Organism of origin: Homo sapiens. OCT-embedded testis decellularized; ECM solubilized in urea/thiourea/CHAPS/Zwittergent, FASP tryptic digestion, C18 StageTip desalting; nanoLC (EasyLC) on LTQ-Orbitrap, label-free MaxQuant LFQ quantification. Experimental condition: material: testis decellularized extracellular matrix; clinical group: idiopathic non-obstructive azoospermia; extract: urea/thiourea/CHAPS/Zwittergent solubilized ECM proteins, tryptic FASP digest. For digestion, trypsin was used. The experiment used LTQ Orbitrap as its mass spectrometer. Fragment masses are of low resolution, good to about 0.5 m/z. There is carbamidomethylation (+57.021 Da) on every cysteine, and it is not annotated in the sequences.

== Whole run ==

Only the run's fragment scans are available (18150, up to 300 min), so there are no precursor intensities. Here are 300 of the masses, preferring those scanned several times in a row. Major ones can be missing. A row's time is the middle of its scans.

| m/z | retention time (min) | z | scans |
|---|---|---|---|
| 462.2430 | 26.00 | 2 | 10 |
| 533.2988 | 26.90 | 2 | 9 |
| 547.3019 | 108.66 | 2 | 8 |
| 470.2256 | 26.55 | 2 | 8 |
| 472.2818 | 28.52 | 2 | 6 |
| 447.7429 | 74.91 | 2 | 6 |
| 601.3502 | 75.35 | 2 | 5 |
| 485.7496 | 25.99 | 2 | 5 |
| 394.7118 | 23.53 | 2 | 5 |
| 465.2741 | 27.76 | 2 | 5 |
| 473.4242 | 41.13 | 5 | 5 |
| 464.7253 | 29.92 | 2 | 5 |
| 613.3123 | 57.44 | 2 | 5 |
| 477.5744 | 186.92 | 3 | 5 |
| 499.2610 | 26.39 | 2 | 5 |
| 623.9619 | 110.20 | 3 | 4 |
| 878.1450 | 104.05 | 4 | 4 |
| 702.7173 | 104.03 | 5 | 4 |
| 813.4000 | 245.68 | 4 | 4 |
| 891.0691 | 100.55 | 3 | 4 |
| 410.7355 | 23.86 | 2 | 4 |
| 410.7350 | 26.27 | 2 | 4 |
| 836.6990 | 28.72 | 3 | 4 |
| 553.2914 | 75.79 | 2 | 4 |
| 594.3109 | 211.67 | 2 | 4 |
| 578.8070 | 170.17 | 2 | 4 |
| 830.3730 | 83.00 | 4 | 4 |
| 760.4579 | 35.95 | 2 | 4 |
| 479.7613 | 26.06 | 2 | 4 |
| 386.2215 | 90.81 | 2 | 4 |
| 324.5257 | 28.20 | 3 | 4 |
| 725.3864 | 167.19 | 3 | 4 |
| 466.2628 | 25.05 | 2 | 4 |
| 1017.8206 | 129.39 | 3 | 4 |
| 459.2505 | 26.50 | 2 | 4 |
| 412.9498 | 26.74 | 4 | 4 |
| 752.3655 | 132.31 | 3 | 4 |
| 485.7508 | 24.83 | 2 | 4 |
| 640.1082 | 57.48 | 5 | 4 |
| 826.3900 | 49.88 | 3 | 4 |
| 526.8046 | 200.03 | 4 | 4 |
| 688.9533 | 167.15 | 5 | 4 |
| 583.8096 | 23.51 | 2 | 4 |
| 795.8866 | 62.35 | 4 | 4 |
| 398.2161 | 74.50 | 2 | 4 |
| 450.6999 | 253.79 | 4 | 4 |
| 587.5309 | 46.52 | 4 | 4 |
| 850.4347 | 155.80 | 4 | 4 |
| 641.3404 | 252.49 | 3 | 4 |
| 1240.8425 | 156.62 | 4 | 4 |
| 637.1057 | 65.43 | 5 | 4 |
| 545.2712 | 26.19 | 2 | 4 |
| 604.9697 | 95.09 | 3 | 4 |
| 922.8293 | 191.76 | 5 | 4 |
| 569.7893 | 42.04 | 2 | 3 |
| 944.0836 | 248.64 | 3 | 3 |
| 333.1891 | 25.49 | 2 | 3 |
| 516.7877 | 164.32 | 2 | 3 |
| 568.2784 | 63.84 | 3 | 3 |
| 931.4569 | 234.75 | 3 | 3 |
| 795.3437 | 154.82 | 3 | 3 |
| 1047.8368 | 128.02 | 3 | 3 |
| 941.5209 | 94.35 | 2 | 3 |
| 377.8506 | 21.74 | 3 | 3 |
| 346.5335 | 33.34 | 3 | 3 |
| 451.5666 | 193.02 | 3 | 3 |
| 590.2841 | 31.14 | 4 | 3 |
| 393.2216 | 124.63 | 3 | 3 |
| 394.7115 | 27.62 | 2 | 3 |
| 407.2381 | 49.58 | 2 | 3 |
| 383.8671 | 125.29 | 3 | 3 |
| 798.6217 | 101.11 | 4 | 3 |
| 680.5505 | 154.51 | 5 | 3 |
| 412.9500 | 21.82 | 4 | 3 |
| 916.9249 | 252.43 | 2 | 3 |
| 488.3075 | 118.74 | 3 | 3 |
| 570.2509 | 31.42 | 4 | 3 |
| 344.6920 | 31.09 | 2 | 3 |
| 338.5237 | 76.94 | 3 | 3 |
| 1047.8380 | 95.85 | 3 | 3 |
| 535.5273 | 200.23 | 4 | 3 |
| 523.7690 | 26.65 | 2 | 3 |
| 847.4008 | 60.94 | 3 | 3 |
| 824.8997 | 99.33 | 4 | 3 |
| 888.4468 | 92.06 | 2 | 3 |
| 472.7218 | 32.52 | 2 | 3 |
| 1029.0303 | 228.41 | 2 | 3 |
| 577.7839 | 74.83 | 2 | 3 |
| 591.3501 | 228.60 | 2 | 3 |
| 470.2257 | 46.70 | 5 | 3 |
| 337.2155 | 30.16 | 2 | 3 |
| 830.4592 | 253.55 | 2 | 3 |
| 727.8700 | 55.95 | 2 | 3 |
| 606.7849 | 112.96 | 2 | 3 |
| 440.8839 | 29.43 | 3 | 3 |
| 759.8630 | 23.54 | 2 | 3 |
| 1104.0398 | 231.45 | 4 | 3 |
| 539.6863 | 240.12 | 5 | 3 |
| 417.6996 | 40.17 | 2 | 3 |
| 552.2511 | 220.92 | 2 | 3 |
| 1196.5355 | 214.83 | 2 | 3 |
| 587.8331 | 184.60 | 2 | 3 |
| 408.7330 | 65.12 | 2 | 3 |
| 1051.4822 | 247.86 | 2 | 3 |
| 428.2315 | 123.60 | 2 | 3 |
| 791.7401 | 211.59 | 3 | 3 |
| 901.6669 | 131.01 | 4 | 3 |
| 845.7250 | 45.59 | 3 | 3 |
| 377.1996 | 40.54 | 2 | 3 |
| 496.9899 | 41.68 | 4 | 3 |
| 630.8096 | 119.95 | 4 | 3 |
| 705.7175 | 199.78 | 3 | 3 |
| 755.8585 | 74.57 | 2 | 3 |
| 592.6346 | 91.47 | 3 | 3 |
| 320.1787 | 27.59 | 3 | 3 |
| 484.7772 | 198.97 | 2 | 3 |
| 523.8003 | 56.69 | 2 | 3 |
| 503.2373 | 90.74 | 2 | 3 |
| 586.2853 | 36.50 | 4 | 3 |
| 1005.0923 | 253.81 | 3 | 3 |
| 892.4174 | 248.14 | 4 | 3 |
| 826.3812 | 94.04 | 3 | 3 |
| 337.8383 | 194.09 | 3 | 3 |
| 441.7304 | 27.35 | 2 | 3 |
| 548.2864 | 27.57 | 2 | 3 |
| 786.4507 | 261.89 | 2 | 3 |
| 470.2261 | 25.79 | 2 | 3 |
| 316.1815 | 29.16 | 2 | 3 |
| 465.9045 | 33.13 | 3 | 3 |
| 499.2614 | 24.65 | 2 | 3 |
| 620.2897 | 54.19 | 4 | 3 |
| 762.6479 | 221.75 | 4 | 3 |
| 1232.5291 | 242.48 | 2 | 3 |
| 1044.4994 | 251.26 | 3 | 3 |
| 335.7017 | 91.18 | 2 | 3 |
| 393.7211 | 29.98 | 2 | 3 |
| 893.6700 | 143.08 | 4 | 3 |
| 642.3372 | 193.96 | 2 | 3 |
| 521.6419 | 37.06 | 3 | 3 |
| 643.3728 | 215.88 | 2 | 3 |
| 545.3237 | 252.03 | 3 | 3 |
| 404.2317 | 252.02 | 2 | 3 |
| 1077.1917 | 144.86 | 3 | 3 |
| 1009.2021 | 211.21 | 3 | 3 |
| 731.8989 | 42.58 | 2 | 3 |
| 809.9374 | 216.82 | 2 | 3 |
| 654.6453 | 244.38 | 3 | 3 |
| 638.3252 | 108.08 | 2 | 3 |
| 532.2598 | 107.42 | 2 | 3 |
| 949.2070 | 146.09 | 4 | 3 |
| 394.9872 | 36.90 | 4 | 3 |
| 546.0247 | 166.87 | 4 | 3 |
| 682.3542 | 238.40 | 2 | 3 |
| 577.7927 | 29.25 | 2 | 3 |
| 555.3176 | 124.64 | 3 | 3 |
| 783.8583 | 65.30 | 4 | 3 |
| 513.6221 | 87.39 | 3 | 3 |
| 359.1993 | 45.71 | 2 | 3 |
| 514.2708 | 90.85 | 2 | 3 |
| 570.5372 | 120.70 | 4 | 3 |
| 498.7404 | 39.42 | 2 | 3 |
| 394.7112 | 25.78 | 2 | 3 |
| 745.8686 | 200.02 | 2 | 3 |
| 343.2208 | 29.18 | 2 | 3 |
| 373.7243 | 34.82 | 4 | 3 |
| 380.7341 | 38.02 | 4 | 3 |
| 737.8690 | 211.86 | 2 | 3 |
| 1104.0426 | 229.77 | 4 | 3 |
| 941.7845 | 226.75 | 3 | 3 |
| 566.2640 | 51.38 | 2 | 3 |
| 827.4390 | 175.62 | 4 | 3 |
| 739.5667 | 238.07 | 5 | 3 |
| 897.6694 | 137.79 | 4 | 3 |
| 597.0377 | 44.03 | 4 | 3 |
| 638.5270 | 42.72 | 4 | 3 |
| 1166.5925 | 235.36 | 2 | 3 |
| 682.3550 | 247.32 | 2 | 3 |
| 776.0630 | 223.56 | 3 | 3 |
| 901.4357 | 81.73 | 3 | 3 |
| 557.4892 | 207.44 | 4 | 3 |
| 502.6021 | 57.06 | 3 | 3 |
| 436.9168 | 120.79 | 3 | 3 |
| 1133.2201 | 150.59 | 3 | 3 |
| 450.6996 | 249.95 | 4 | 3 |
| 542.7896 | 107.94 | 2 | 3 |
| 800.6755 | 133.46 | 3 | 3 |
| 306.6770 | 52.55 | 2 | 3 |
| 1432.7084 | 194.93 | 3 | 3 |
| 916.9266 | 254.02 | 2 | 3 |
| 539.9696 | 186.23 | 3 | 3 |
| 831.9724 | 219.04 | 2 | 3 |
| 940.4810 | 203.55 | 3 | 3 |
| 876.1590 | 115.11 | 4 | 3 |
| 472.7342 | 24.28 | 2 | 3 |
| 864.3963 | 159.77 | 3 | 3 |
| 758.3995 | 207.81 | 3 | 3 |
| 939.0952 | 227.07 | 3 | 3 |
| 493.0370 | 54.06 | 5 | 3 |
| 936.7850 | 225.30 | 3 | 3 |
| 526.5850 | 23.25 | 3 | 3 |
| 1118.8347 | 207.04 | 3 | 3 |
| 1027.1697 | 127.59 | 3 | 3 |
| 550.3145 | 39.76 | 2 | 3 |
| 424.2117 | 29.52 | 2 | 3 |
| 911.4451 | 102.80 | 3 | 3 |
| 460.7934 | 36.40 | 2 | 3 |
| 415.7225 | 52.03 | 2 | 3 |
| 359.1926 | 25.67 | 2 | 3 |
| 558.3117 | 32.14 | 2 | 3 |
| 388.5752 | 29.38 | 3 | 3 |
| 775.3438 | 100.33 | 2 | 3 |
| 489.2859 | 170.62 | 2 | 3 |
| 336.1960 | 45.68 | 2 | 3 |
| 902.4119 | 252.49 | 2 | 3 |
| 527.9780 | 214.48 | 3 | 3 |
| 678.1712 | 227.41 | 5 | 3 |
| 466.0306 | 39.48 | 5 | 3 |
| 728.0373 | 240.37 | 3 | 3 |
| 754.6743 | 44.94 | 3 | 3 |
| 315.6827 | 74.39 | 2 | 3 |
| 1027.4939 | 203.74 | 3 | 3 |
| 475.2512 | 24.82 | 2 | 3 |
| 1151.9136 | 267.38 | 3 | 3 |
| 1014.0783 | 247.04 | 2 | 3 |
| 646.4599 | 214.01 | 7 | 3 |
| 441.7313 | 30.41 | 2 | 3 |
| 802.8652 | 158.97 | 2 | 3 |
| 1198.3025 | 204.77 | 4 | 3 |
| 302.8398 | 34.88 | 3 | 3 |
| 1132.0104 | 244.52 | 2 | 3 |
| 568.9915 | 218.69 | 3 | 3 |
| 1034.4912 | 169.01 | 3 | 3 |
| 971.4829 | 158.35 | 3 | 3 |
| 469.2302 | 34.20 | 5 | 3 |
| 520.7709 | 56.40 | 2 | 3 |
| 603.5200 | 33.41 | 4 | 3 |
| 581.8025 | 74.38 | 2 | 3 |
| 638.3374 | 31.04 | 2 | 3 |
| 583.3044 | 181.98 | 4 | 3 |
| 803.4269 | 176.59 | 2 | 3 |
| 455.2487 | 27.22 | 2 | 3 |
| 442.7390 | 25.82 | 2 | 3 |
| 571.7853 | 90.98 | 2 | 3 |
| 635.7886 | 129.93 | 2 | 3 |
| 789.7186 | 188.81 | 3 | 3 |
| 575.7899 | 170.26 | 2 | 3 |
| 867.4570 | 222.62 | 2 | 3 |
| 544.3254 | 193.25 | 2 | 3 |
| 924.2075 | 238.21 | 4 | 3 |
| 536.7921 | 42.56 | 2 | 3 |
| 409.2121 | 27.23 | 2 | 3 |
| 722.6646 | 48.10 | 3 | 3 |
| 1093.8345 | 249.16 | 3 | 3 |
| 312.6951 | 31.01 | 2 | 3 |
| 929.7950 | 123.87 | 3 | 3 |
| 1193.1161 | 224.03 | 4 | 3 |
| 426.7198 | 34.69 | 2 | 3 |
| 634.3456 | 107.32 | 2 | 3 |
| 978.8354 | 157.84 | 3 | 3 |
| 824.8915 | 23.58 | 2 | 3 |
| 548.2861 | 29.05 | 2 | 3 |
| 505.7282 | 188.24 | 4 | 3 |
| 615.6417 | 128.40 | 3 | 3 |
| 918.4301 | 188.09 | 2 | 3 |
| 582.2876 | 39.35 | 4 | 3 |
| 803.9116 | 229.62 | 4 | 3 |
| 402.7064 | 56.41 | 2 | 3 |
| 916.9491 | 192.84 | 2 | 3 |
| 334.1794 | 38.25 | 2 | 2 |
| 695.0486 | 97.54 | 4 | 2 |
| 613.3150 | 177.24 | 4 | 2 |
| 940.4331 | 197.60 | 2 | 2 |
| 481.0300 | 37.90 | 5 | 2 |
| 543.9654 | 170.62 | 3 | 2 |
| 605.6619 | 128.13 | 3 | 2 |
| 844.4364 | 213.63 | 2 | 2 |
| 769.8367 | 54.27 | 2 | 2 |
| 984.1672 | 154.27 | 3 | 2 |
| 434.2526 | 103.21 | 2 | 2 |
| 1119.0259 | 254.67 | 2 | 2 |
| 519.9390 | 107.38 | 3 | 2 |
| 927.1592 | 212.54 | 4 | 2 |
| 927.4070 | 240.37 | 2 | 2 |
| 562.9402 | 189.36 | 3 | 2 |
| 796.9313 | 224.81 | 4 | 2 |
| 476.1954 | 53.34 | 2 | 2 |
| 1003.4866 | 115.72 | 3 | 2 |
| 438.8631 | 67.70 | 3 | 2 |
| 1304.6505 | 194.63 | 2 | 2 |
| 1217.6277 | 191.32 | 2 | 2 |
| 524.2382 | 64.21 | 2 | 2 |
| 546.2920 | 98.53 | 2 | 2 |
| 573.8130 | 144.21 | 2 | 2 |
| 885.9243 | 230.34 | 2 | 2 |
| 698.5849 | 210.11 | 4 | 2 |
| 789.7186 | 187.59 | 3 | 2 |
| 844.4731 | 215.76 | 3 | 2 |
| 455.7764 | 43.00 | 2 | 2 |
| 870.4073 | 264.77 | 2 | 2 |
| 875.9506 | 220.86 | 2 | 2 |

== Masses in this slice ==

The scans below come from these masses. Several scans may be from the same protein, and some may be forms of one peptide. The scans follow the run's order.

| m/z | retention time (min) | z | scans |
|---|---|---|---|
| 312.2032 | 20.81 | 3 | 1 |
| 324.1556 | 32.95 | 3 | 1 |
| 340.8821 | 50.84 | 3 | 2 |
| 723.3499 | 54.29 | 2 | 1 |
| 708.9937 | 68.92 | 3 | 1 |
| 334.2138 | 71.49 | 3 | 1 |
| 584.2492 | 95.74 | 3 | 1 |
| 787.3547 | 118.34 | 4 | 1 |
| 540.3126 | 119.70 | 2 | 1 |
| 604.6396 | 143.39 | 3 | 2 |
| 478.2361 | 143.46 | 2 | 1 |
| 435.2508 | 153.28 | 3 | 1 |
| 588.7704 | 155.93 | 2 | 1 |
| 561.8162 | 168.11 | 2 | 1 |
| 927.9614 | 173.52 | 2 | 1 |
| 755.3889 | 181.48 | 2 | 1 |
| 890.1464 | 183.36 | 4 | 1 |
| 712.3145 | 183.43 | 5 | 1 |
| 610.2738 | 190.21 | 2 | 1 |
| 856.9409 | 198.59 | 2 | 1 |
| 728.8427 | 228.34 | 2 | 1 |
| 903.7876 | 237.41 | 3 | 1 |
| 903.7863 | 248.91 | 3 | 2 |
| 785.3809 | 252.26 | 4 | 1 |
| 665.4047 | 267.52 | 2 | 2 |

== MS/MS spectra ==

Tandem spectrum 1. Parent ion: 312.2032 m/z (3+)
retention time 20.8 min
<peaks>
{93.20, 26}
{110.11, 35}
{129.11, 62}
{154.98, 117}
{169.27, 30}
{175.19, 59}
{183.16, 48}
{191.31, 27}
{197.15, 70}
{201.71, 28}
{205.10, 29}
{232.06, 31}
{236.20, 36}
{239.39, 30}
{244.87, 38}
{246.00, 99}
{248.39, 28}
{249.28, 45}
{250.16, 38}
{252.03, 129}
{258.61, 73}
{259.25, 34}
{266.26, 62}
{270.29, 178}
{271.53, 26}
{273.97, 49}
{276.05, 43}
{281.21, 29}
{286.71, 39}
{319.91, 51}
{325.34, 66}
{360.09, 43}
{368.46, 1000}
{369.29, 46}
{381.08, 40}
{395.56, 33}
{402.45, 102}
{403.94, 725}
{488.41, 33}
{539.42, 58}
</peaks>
Assignments:
mz,ion
110.11,immonium H
175.19,y1
246.00,y6+++
270.29,y4++
368.46,y6++
402.45,y3
403.94,y7++
539.42,y4
Sequence: KAPVHVKR
Est. probability: 99%
Alternative assignments: none
Source protein: Bifunctional glutamate/proline--tRNA ligase (EPRS1, P07814)

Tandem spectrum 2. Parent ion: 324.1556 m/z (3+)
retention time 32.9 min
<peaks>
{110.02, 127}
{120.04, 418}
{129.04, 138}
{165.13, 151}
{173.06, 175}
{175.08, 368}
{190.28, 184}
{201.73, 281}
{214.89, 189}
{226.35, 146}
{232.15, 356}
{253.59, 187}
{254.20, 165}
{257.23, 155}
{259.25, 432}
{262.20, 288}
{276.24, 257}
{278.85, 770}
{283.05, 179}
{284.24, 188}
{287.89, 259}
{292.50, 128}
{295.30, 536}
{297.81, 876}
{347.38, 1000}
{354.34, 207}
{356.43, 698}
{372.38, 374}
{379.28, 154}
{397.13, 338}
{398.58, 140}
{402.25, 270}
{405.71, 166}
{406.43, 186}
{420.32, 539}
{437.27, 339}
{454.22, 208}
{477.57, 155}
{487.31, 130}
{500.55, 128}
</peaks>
Assignments:
mz,ion
110.02,immonium H
175.08,y1
232.15,a2
259.25,y5++
262.20,y2
276.24,b5++
287.89,y6++
356.43,y7++
379.28,b3-H2O
397.13,b3
405.71,y8++
420.32,y4
454.22,b4
Sequence: CVHGPTGSR
Est. probability: 99%
Alternative assignments: none
Source protein: Isoform 2 of Latent-transforming growth factor beta-binding protein 4 (LTBP4, Q8N2S1-2)

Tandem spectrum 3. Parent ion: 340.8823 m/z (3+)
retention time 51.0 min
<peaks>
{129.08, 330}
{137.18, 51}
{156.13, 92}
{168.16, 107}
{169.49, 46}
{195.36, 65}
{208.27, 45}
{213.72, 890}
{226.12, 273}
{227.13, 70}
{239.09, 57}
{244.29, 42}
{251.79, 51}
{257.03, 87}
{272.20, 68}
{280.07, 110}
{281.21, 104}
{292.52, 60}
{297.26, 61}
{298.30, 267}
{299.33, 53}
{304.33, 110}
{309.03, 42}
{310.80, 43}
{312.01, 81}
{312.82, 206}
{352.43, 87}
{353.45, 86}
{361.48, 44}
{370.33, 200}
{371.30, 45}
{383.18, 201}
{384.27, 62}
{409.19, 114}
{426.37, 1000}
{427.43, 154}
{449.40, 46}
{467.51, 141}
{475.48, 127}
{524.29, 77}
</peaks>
Assignments:
mz,ion
129.08,b2
213.72,y4++
257.03,b3
272.20,y2
298.30,b6++ or y8+++
370.33,b4
371.30,b4 13C
383.18,y7++
409.19,y4-NH3
426.37,y4
427.43,y4 13C
467.51,b5
475.48,y9++
Sequence: AGKIPKPGPR
Est. probability: 99%
Alternative assignments: none
Source protein: NADH dehydrogenase [ubiquinone] flavoprotein 2, mitochondrial (NDUFV2, P19404)

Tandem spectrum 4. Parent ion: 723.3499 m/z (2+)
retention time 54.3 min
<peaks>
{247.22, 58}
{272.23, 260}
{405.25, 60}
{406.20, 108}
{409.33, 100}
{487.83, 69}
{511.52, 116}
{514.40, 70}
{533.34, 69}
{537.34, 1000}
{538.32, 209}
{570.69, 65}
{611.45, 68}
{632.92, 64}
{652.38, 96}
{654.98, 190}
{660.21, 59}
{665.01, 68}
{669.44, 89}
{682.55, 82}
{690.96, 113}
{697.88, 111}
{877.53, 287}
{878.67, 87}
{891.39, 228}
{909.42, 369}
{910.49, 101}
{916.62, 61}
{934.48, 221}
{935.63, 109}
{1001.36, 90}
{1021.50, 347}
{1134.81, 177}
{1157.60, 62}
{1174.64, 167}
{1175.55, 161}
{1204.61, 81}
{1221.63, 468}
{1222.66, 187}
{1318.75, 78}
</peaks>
Assignments:
mz,ion
272.23,y2
409.33,y3
511.52,y10++
537.34,y5
538.32,y5 13C
611.45,y12++
652.38,y6
654.98,y13++
877.53,y8
878.67,y8 13C
891.39,b9-H2O
909.42,b9
910.49,b9 13C
916.62,y9-H2O
934.48,y9
935.63,y9 13C
1021.50,y10
1134.81,y11
1157.60,b12-NH3
1174.64,b12
1204.61,y12-NH3
1221.63,y12
1222.66,y12 13C
Sequence: HSSLSGPQDAGHPR
Est. probability: 99%
Alternative assignments: none
Source protein: Laminin subunit gamma-3 (LAMC3, Q9Y6N6)

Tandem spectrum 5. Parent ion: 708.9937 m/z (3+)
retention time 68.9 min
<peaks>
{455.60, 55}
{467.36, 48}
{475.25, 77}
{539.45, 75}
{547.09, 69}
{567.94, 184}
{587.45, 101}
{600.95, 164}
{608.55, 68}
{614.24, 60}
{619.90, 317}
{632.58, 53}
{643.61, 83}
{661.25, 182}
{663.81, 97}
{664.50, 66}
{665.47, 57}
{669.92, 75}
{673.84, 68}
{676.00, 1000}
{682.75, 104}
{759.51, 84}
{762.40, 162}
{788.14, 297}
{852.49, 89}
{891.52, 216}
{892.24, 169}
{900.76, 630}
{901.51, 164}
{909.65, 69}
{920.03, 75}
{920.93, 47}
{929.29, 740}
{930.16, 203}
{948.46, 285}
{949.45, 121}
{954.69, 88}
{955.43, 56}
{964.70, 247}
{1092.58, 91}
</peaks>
Assignments: -
Sequence: no reliable match

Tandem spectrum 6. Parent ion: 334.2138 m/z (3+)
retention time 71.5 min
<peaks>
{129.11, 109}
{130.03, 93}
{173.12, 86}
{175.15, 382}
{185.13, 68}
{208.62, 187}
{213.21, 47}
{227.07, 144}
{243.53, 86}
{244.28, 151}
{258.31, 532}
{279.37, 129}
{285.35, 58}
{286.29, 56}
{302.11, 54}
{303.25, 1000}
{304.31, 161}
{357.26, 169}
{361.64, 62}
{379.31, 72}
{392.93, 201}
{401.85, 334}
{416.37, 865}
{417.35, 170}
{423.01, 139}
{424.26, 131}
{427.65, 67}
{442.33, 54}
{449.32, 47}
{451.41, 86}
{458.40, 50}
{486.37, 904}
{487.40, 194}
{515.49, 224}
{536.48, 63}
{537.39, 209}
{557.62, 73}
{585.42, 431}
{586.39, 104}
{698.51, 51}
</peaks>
Assignments:
mz,ion
175.15,y1
208.62,y3++
243.53,b4++
258.31,y4++
285.35,y2-H2O
303.25,y2
357.26,b3
379.31,y6++
416.37,y3
417.35,y3 13C
486.37,b4
487.40,b4 13C
515.49,y4
585.42,b5
586.39,b5 13C
698.51,b6
Sequence: SRIEVLKR
Est. probability: 90%
Alternative assignments: none

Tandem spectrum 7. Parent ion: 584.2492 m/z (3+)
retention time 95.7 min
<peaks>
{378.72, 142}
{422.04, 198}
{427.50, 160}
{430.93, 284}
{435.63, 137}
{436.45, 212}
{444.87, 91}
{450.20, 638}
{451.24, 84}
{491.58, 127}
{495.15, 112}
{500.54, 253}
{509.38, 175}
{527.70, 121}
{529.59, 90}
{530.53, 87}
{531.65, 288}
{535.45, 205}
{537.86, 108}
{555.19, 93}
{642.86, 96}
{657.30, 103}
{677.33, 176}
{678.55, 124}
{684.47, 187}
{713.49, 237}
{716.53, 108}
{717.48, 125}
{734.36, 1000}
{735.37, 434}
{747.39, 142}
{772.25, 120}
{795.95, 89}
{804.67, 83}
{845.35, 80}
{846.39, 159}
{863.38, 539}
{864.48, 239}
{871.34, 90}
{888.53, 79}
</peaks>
Assignments:
mz,ion
444.87,b7++
450.20,y3
451.24,y3 13C
509.38,b8++
537.86,b9++
657.30,b5-H2O
677.33,y5
734.36,y6
735.37,y6 13C
747.39,y12++
772.25,b6-NH3
795.95,y13++
845.35,y7-H2O
863.38,y7
864.48,y7 13C
888.53,b7
Sequence: CPCKENVEGNLCDR
Est. probability: 90%
Alternative assignments: none
Source protein: Laminin subunit gamma-3 (LAMC3, Q9Y6N6)

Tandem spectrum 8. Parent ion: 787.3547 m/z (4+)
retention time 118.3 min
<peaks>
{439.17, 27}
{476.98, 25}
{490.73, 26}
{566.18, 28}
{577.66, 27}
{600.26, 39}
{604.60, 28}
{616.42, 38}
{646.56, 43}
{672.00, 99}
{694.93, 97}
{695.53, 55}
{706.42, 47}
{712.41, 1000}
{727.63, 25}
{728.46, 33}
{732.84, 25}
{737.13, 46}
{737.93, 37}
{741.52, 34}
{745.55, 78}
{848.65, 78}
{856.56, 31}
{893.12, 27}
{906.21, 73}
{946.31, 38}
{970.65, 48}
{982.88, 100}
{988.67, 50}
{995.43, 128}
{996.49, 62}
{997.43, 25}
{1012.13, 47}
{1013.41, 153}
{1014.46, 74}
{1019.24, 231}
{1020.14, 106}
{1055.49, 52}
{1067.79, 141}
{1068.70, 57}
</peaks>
Assignments:
mz,ion
600.26,y4
694.93,y14++
712.41,y20+++
728.46,y6
848.65,y16++
856.56,y8
970.65,y18++
995.43,b10-H2O
1013.41,b10
1014.46,b10 13C
1019.24,y19++
1055.49,y11
1067.79,y20++
Sequence: LAQASHTCGSPPEDFCPHVGAAGAGAHCQR
Est. probability: 90%
Alternative assignments: none
Source protein: Laminin subunit gamma-3 (LAMC3, Q9Y6N6)

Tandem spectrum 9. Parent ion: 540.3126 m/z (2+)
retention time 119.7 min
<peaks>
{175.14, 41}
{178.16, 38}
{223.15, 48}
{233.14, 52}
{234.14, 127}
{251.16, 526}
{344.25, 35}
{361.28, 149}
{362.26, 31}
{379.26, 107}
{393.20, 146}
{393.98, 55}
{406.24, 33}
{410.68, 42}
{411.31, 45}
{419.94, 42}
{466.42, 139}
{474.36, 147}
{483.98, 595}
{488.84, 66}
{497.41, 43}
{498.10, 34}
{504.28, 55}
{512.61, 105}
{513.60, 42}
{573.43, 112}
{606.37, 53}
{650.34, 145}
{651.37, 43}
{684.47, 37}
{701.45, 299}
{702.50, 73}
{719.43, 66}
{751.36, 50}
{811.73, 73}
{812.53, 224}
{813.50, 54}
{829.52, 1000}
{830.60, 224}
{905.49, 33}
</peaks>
Assignments:
mz,ion
175.14,y1
223.15,a2
233.14,b2-H2O
234.14,b2-NH3
251.16,b2
344.25,y2-NH3
361.28,y2 or b3-H2O
379.26,b3
474.36,y3
483.98,y7++
573.43,y4
606.37,b5
684.47,y5-NH3
701.45,y5
719.43,b6
812.53,y6-NH3
813.50,y6-NH3 13C
829.52,y6
830.60,y6 13C
905.49,b7
Sequence: LHQQVLWR
Est. probability: 99%
Alternative assignments: none
Source protein: Prion-like protein doppel (PRND, Q9UKY0)

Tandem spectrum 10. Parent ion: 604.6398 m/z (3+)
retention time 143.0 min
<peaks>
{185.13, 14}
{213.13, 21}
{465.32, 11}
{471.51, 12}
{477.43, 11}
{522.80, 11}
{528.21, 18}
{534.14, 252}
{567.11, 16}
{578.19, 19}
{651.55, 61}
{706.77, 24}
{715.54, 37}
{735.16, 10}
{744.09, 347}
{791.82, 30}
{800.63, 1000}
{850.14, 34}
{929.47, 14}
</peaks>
Assignments:
mz,ion
213.13,b2
534.14,y14+++
651.55,y11++
715.54,y12++
744.09,y13++
800.63,y14++
850.14,y15++
929.47,y8
Sequence: IVLGQEQDSYGGKFDR
Est. probability: 90%
Alternative assignments: none
Source protein: Serum amyloid P-component (APCS, P02743)

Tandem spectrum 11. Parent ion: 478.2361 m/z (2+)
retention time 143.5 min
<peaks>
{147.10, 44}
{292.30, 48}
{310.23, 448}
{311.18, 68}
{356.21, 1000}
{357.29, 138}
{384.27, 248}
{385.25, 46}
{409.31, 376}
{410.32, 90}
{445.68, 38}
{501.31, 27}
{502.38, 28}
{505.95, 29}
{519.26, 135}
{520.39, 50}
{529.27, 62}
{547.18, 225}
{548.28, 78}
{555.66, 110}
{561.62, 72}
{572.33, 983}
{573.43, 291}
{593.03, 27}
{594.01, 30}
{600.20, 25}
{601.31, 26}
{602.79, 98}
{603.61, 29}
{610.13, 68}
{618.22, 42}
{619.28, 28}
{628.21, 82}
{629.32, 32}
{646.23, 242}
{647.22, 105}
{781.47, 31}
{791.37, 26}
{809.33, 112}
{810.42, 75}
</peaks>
Assignments:
mz,ion
147.10,y1
292.30,y2-H2O
310.23,y2
356.21,a3
384.27,b3
385.25,b3 13C
409.31,y3
410.32,y3 13C
519.26,a4
529.27,b4-H2O
547.18,b4
548.28,b4 13C
572.33,y4
573.43,y4 13C
628.21,b5-H2O
629.32,b5-H2O 13C
646.23,b5
647.22,b5 13C
781.47,a6
791.37,b6-H2O
809.33,b6
810.42,b6 13C
Sequence: GYYYVYK
Est. probability: 98%
Alternative assignments: none
Source protein: Voltage-dependent L-type calcium channel subunit alpha-1S (CACNA1S, Q13698)

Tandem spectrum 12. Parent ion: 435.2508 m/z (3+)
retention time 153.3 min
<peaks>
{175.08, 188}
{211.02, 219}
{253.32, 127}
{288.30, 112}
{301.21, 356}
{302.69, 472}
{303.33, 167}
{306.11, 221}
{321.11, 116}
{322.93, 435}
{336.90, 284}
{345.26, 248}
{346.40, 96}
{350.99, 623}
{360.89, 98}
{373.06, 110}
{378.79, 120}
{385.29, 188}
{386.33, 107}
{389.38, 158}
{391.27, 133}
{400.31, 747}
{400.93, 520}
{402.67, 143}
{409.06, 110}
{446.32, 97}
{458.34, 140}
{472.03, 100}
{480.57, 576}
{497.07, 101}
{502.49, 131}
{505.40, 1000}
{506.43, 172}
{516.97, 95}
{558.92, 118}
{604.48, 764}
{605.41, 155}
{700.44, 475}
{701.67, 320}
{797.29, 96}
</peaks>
Assignments:
mz,ion
175.08,y1
288.30,y2
301.21,b5++
302.69,y5++
345.26,y3
350.99,b6++
385.29,b3-H2O
391.27,b7-H2O++
400.31,b7++
400.93,y7++
480.57,b8++
505.40,y4
506.43,y4 13C
604.48,y5
605.41,y5 13C
700.44,b6
Sequence: VRFTPVVCGLR
Est. probability: 99%
Alternative assignments: none
Source protein: Isoform 2 of Latent-transforming growth factor beta-binding protein 4 (LTBP4, Q8N2S1-2)

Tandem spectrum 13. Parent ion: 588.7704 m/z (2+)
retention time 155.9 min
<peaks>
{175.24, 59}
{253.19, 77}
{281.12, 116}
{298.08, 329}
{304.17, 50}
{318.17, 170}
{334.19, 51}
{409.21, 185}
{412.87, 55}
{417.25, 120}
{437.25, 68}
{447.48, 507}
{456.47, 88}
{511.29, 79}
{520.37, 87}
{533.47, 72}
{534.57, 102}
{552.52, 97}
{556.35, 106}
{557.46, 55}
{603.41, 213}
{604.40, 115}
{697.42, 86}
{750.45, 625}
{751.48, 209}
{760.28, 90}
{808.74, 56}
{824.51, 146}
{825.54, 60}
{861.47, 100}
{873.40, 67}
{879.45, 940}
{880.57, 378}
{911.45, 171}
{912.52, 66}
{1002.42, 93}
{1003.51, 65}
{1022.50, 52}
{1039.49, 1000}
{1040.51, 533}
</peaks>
Assignments:
mz,ion
175.24,y1
281.12,b2-NH3
298.08,b2
304.17,y2
409.21,b3-H2O
417.25,y3
437.25,b6++
511.29,y7-H2O++
520.37,y7++
556.35,b4-H2O
603.41,y4
750.45,y5
751.48,y5 13C
760.28,b5
861.47,y6-H2O
873.40,b6
879.45,y6
880.57,y6 13C
1002.42,b7
1003.51,b7 13C
1022.50,y7-NH3
1039.49,y7
1040.51,y7 13C
Sequence: HCEFWLER
Est. probability: 99%
Alternative assignments: none
Source protein: Prion-like protein doppel (PRND, Q9UKY0)

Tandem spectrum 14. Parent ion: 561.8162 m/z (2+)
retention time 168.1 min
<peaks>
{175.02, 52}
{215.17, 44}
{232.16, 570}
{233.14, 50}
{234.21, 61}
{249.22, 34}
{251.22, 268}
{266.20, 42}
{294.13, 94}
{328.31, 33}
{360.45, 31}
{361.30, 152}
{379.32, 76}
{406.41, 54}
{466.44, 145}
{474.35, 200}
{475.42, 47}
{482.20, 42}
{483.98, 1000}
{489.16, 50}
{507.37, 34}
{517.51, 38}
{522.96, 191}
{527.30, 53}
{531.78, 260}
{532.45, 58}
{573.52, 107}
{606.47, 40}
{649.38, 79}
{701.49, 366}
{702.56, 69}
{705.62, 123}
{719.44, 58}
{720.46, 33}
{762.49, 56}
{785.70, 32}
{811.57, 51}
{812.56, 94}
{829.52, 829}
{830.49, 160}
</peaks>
Against scan 9, the neutral mass is about 43.01 Da heavier. Shared peaks include scan 9's y3, y4, y5, y6 and y7++. Shifted by that mass: that scan's b2 to 294.13, b5 to 649.38, b6 to 762.49.
Assignments:
mz,ion
266.20,a2
294.13,b2
361.30,y2
474.35,y3
475.42,y3 13C
483.98,y7++
532.45,b4-H2O
573.52,y4
649.38,b5
701.49,y5
702.56,y5 13C
762.49,b6
812.56,y6-NH3
829.52,y6
830.49,y6 13C
Sequence: [+43.0058]-LHQQVLWR
Est. probability: 85%
Alternative assignments: none
Source protein: Prion-like protein doppel (PRND, Q9UKY0)

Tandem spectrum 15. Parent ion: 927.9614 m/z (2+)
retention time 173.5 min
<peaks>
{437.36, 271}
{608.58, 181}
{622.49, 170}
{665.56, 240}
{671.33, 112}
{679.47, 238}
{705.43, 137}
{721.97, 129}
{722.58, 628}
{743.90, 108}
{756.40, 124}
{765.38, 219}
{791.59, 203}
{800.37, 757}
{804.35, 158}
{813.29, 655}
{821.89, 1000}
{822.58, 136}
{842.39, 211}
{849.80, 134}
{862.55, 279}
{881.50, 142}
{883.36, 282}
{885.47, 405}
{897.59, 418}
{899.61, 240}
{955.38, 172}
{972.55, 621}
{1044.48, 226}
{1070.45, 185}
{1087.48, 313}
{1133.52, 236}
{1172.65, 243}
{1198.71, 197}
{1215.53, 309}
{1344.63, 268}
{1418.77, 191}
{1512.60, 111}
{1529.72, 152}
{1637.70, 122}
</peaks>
Compared with scan 10, this peptide measures about 43.01 Da heavier. Moved by the same mass, divided by the ion's charge: that scan's y8 to 972.55, y13++ to 765.38, y14++ to 821.89.
Assignments:
mz,ion
437.36,y3
608.58,y10++ or y4
622.49,b6-H2O
665.56,y5
705.43,y6-NH3
722.58,y6
756.40,y13-H2O++
765.38,y13++
821.89,y14++
862.55,y15-H2O++
883.36,b8
885.47,y7
955.38,y8-NH3
972.55,y8
1070.45,y9-NH3
1087.48,y9
1133.52,b10
1172.65,b11-H2O
1215.53,y10
1344.63,y11
1418.77,b13
1512.60,y13-NH3
1529.72,y13
Sequence: IVLGQEQDSYGGK[+43.0058]FDR
Est. probability: 90%
Alternative assignments: none
Source protein: Serum amyloid P-component (APCS, P02743)

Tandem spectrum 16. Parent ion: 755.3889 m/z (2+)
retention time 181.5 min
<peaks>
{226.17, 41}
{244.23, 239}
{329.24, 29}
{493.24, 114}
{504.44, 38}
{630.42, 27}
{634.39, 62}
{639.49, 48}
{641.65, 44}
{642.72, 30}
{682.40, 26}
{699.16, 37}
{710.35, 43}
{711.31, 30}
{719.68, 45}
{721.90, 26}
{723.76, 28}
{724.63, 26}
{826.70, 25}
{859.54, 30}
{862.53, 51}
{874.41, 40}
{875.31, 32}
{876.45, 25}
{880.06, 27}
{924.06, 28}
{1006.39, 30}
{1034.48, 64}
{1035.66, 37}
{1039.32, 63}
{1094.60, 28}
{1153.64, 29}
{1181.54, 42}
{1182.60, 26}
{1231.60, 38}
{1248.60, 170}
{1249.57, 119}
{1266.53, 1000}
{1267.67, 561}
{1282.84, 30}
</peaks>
Assignments:
mz,ion
226.17,y2-H2O
244.23,y2
329.24,b3
630.42,b6-H2O
634.39,y5
699.16,y12++
859.54,b8-NH3
862.53,y7
1006.39,b9-NH3
1034.48,y9
1035.66,y9 13C
1181.54,y10
1182.60,y10 13C
1248.60,b11-H2O
1266.53,b11
1267.67,b11 13C
1282.84,y11
Sequence: LNTFGDDIFKDPK
Est. probability: 99%
Alternative assignments: none
Source protein: Laminin subunit gamma-3 (LAMC3, Q9Y6N6)

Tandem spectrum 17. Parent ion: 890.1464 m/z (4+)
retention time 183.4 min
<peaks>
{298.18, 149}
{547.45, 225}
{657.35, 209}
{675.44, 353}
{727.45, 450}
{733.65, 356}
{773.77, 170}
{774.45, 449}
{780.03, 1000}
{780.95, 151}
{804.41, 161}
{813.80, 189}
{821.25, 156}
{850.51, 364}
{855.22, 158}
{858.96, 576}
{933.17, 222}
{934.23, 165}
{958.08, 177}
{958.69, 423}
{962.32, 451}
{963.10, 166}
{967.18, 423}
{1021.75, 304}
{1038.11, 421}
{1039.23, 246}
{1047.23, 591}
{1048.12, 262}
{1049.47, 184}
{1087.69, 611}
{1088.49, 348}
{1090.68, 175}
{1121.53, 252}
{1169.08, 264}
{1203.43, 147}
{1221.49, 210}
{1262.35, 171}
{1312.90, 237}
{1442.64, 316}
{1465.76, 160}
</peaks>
Assignments:
mz,ion
298.18,b2
547.45,y5
657.35,y6-H2O or b5-NH3
675.44,y6
727.45,y18+++
733.65,y13++
774.45,y7
780.03,y20+++
804.41,b6-NH3
821.25,b6
958.08,b16-H2O++
958.69,y9
962.32,y25+++
967.18,b16++
1021.75,y17++
1038.11,b17-H2O++
1047.23,b17++
1049.47,y27+++
1087.69,y28+++
1121.53,y10
1169.08,y20++
1203.43,b10-H2O
1221.49,b10
1262.35,y22++
1312.90,y23++
1465.76,y13
Sequence: CHDNFFLTADGTHCQQCPSCYALVKEEAAK
Est. probability: 99%
Alternative assignments: none
Source protein: Laminin subunit gamma-3 (LAMC3, Q9Y6N6)

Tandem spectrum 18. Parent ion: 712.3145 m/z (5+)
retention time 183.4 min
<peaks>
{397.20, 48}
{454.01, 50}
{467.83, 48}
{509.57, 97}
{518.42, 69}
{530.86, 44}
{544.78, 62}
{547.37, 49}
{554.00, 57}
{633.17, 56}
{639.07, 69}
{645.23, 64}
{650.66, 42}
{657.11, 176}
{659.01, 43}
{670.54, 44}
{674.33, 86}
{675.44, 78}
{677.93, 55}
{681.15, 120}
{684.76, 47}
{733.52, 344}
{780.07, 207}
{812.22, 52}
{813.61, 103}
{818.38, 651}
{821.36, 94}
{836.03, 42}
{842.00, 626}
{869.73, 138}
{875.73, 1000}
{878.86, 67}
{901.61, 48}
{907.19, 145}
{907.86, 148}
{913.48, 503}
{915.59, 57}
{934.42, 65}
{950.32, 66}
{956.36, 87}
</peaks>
The same neutral mass as scan 17, at another charge and at about the same time. Shared peaks include that scan's b6, y5, y13++ and y20+++.
Assignments:
mz,ion
467.83,b7++
518.42,b8++
547.37,y5
674.33,b5
733.52,y13++
780.07,y20+++
813.61,y14++
818.38,y21+++
821.36,b6
842.00,y22+++
875.73,y23+++
913.48,y24+++
934.42,b7
Sequence: CHDNFFLTADGTHCQQCPSCYALVKEEAAK
Est. probability: 90%
Alternative assignments: none
Source protein: Laminin subunit gamma-3 (LAMC3, Q9Y6N6)

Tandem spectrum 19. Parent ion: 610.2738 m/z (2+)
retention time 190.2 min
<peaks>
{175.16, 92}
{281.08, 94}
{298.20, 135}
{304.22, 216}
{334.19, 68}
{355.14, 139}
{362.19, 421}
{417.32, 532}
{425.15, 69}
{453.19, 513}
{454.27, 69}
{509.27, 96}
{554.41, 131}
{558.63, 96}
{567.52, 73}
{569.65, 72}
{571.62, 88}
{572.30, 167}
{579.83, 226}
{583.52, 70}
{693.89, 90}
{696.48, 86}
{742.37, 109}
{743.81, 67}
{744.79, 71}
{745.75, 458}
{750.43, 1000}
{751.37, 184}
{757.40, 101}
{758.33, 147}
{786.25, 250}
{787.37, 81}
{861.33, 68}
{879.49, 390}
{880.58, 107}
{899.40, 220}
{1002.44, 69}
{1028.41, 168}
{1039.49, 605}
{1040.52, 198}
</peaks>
Relative to scan 13, this peptide measures about 43.01 Da heavier. The peaks in common include scan 13's y1, y2, y3, y5, y6 and y7.
Assignments:
mz,ion
175.16,y1
304.22,y2
417.32,y3
750.43,y5
751.37,y5 13C
861.33,y6-H2O
879.49,y6
880.58,y6 13C
1039.49,y7
1040.52,y7 13C
Sequence: [+43.0058]-HCEFWLER
Est. probability: 90%
Alternative assignments: none
Source protein: Prion-like protein doppel (PRND, Q9UKY0)

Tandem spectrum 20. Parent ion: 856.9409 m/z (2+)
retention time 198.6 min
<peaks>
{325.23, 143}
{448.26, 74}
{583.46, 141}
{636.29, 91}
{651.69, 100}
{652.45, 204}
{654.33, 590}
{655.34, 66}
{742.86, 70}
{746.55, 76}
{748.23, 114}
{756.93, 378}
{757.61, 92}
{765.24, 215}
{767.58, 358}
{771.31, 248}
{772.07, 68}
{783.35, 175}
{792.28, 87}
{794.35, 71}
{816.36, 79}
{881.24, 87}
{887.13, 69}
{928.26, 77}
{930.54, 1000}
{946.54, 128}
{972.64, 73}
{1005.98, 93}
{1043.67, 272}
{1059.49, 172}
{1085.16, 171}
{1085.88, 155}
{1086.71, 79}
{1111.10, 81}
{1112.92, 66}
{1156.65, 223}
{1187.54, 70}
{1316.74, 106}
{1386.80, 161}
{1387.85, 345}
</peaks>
Assignments:
mz,ion
636.29,y6-H2O
652.45,b6-H2O
654.33,y6
655.34,y6 13C
756.93,y13++
767.58,y7
783.35,b7
930.54,y8
946.54,b8
1043.67,y9
1059.49,b9
1156.65,y10 or b10
Sequence: EAPCVLIYIPDGHTK
Est. probability: 99%
Alternative assignments: none
Source protein: Bifunctional glutamate/proline--tRNA ligase (EPRS1, P07814)

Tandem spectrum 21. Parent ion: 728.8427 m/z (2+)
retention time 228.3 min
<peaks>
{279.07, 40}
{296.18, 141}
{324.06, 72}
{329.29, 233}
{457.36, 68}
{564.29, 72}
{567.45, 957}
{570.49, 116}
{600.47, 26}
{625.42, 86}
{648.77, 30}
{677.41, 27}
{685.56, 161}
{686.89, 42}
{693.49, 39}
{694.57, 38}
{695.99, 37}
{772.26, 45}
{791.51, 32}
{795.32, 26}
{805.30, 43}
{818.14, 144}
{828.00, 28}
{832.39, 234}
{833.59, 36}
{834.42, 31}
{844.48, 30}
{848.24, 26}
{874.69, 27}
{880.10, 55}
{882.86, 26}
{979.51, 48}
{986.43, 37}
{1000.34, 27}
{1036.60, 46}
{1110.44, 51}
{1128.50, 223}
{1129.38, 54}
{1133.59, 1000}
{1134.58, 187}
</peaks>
Assignments:
mz,ion
296.18,a2
324.06,b2
329.29,y3
457.36,y4
567.45,y10++
570.49,y5
625.42,b5
685.56,y6
772.26,b6
832.39,y7
833.59,y7 13C
979.51,y8
1000.34,b8
1036.60,y9
1110.44,b9-H2O
1128.50,b9
1129.38,b9 13C
1133.59,y10
1134.58,y10 13C
Sequence: CYPGFFDLQPGR
Est. probability: 99%
Alternative assignments: none
Source protein: Laminin subunit gamma-3 (LAMC3, Q9Y6N6)

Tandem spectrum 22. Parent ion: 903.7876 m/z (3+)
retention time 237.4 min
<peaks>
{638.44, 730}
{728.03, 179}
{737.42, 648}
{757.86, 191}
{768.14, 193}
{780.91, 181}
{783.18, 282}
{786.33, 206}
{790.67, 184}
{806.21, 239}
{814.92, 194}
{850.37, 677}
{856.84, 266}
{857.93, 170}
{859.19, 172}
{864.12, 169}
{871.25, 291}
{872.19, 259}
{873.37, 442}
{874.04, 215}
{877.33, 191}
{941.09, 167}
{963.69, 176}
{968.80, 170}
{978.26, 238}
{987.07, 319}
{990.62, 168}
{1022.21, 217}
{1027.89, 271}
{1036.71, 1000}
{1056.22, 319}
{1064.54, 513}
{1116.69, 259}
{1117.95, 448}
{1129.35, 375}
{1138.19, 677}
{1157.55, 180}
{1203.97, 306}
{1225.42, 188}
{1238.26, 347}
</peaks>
Assignments:
mz,ion
638.44,y4
737.42,y5
768.14,y12++
850.37,y6
963.69,y7
987.07,b17++
1036.71,b18++
1064.54,y17++
1117.95,b19++
1138.19,y18++
1157.55,b10-H2O
1203.97,b20++
1238.26,y20++
Sequence: AYSLFSYNTQGRDNELLVYK[+43.0058]ER
Est. probability: 40%
Alternative assignments: none
Source protein: Serum amyloid P-component (APCS, P02743), if the peptide is right

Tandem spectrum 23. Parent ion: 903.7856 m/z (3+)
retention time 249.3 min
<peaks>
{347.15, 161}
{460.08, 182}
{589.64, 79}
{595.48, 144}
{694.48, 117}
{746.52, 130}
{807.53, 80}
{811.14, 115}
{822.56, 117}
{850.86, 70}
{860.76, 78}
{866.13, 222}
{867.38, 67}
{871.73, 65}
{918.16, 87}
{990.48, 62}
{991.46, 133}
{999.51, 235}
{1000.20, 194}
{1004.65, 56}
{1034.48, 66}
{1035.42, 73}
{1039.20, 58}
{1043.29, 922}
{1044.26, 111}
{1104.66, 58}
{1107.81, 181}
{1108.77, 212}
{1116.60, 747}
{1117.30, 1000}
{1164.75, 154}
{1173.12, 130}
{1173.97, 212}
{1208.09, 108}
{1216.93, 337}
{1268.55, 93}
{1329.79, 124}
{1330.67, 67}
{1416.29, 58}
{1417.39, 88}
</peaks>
Assignments:
mz,ion
347.15,b3-H2O
460.08,b4-H2O
595.48,y4
694.48,y5
746.52,y12++
807.53,y6
860.76,y14++
866.13,y21+++
918.16,y15++
990.48,y16-H2O++
999.51,y16++ or b17-H2O++
1043.29,y17++
1107.81,y18-H2O++
1116.60,y18++
1173.12,y19++
1208.09,y20-NH3++ or y20-H2O++
1216.93,y20++
1268.55,b21++
Sequence: [+43.0058]-AYSLFSYNTQGRDNELLVYKER
Est. probability: 85%
Alternative assignments: none
Source protein: Serum amyloid P-component (APCS, P02743)

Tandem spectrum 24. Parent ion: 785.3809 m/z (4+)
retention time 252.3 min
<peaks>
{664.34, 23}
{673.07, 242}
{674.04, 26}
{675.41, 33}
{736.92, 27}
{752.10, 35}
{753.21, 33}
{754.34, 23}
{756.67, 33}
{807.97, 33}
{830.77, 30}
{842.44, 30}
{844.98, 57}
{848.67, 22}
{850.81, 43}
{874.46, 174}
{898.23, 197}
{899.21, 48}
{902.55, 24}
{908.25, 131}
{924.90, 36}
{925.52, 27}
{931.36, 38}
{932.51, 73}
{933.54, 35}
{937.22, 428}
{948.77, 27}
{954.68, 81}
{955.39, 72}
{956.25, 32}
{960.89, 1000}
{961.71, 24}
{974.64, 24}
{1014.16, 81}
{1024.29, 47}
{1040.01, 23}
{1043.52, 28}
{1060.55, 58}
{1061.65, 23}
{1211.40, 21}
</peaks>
Assignments:
mz,ion
673.07,y11++
675.41,y5
874.46,y22+++
898.23,b16++
908.25,y23+++
932.51,y8
933.54,y8 13C
937.22,y24+++
954.68,y25-H2O+++
960.89,y25+++
1014.16,y26+++
1024.29,y17++
1040.01,b18++
1060.55,y9
1061.65,y9 13C
Sequence: VCASTAQFQVHHILSDFHQGAEGWWAR
Est. probability: 99%
Alternative assignments: none
Source protein: Laminin subunit gamma-3 (LAMC3, Q9Y6N6)

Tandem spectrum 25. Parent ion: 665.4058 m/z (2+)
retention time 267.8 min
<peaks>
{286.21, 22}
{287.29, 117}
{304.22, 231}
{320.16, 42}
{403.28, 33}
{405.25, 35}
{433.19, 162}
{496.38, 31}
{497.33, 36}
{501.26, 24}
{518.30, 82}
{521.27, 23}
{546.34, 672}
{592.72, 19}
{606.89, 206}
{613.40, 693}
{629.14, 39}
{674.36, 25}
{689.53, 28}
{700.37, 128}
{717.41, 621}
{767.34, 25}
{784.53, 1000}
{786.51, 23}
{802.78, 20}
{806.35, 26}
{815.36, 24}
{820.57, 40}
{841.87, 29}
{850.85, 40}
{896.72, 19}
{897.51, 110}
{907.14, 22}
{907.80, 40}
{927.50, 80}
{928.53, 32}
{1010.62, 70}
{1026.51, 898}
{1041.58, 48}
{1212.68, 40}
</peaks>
Assignments:
mz,ion
286.21,y2-H2O
304.22,y2
320.16,b3
403.28,y3
405.25,a4
433.19,b4
518.30,a5
546.34,b5
606.89,b10++
613.40,y5
700.37,b6-NH3
717.41,b6
767.34,y6-NH3
784.53,y6
786.51,a7
897.51,y7
927.50,b8
928.53,b8 13C
1010.62,y8
1026.51,b9
1212.68,b10
Sequence: GYVIIK[+43.0058]PLVWV
Est. probability: 90%
Alternative assignments: none
Source protein: Serum amyloid P-component (APCS, P02743)

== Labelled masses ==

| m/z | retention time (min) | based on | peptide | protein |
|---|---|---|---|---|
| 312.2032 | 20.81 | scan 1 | KAPVHVKR | EPRS1 |
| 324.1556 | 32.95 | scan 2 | CVHGPTGSR | LTBP4 |
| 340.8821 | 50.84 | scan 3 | AGKIPKPGPR | NDUFV2 |
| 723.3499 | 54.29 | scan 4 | HSSLSGPQDAGHPR | LAMC3 |
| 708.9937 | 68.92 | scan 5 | unknown | - |
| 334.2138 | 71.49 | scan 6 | SRIEVLKR | - |
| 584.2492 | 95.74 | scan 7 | CPCKENVEGNLCDR | LAMC3 |
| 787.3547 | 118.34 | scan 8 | LAQASHTCGSPPEDFCPHVGAAGAGAHCQR | LAMC3 |
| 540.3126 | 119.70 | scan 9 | LHQQVLWR | PRND |
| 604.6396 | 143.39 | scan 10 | IVLGQEQDSYGGKFDR | APCS |
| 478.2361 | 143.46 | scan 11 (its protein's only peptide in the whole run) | GYYYVYK | CACNA1S (rests on one peptide) |
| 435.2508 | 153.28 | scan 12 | VRFTPVVCGLR | LTBP4 |
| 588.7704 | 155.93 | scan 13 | HCEFWLER | PRND |
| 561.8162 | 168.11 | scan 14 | [+43.0058]-LHQQVLWR | PRND |
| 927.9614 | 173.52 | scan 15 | IVLGQEQDSYGGK[+43.0058]FDR | APCS |
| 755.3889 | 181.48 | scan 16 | LNTFGDDIFKDPK | LAMC3 |
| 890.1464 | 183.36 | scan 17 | CHDNFFLTADGTHCQQCPSCYALVKEEAAK | LAMC3 |
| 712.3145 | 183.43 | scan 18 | CHDNFFLTADGTHCQQCPSCYALVKEEAAK | LAMC3 |
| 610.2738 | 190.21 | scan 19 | [+43.0058]-HCEFWLER | PRND |
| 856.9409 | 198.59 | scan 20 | EAPCVLIYIPDGHTK | EPRS1 |
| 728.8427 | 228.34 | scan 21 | CYPGFFDLQPGR | LAMC3 |
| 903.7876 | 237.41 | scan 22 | AYSLFSYNTQGRDNELLVYK[+43.0058]ER (only a guess) | APCS, if the peptide is right |
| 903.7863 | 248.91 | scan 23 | [+43.0058]-AYSLFSYNTQGRDNELLVYKER | APCS |
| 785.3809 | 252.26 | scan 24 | VCASTAQFQVHHILSDFHQGAEGWWAR | LAMC3 |
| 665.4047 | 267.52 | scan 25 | GYVIIK[+43.0058]PLVWV | APCS |

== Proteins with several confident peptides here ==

- Scans 1 and 20: 2 peptides of Bifunctional glutamate/proline--tRNA ligase (EPRS1, P07814). These scans cover residues 142-149 and 694-708 of its 1512 residues.
- Scans 2 and 12: 2 peptides of Isoform 2 of Latent-transforming growth factor beta-binding protein 4 (LTBP4, Q8N2S1-2). These scans cover residues 34-53 of its 1557 residues.
- Scans 4, 7, 8, 16, 17, 18, 21 and 24: 7 peptides of Laminin subunit gamma-3 (LAMC3, Q9Y6N6). These scans cover residues 47-76, 241-253, 448-461, 488-514, 588-601, 901-912 and 997-1026 of its 1575 residues.
- Scans 9, 13, 14 and 19: 2 peptides of Prion-like protein doppel (PRND, Q9UKY0). These scans cover residues 127-134 and 144-151 of its 176 residues.
- Scans 10, 15, 23 and 25: 3 peptides of Serum amyloid P-component (APCS, P02743). These scans cover residues 65-86, 150-165 and 213-223 of its 223 residues. Scan 22 may belong here too.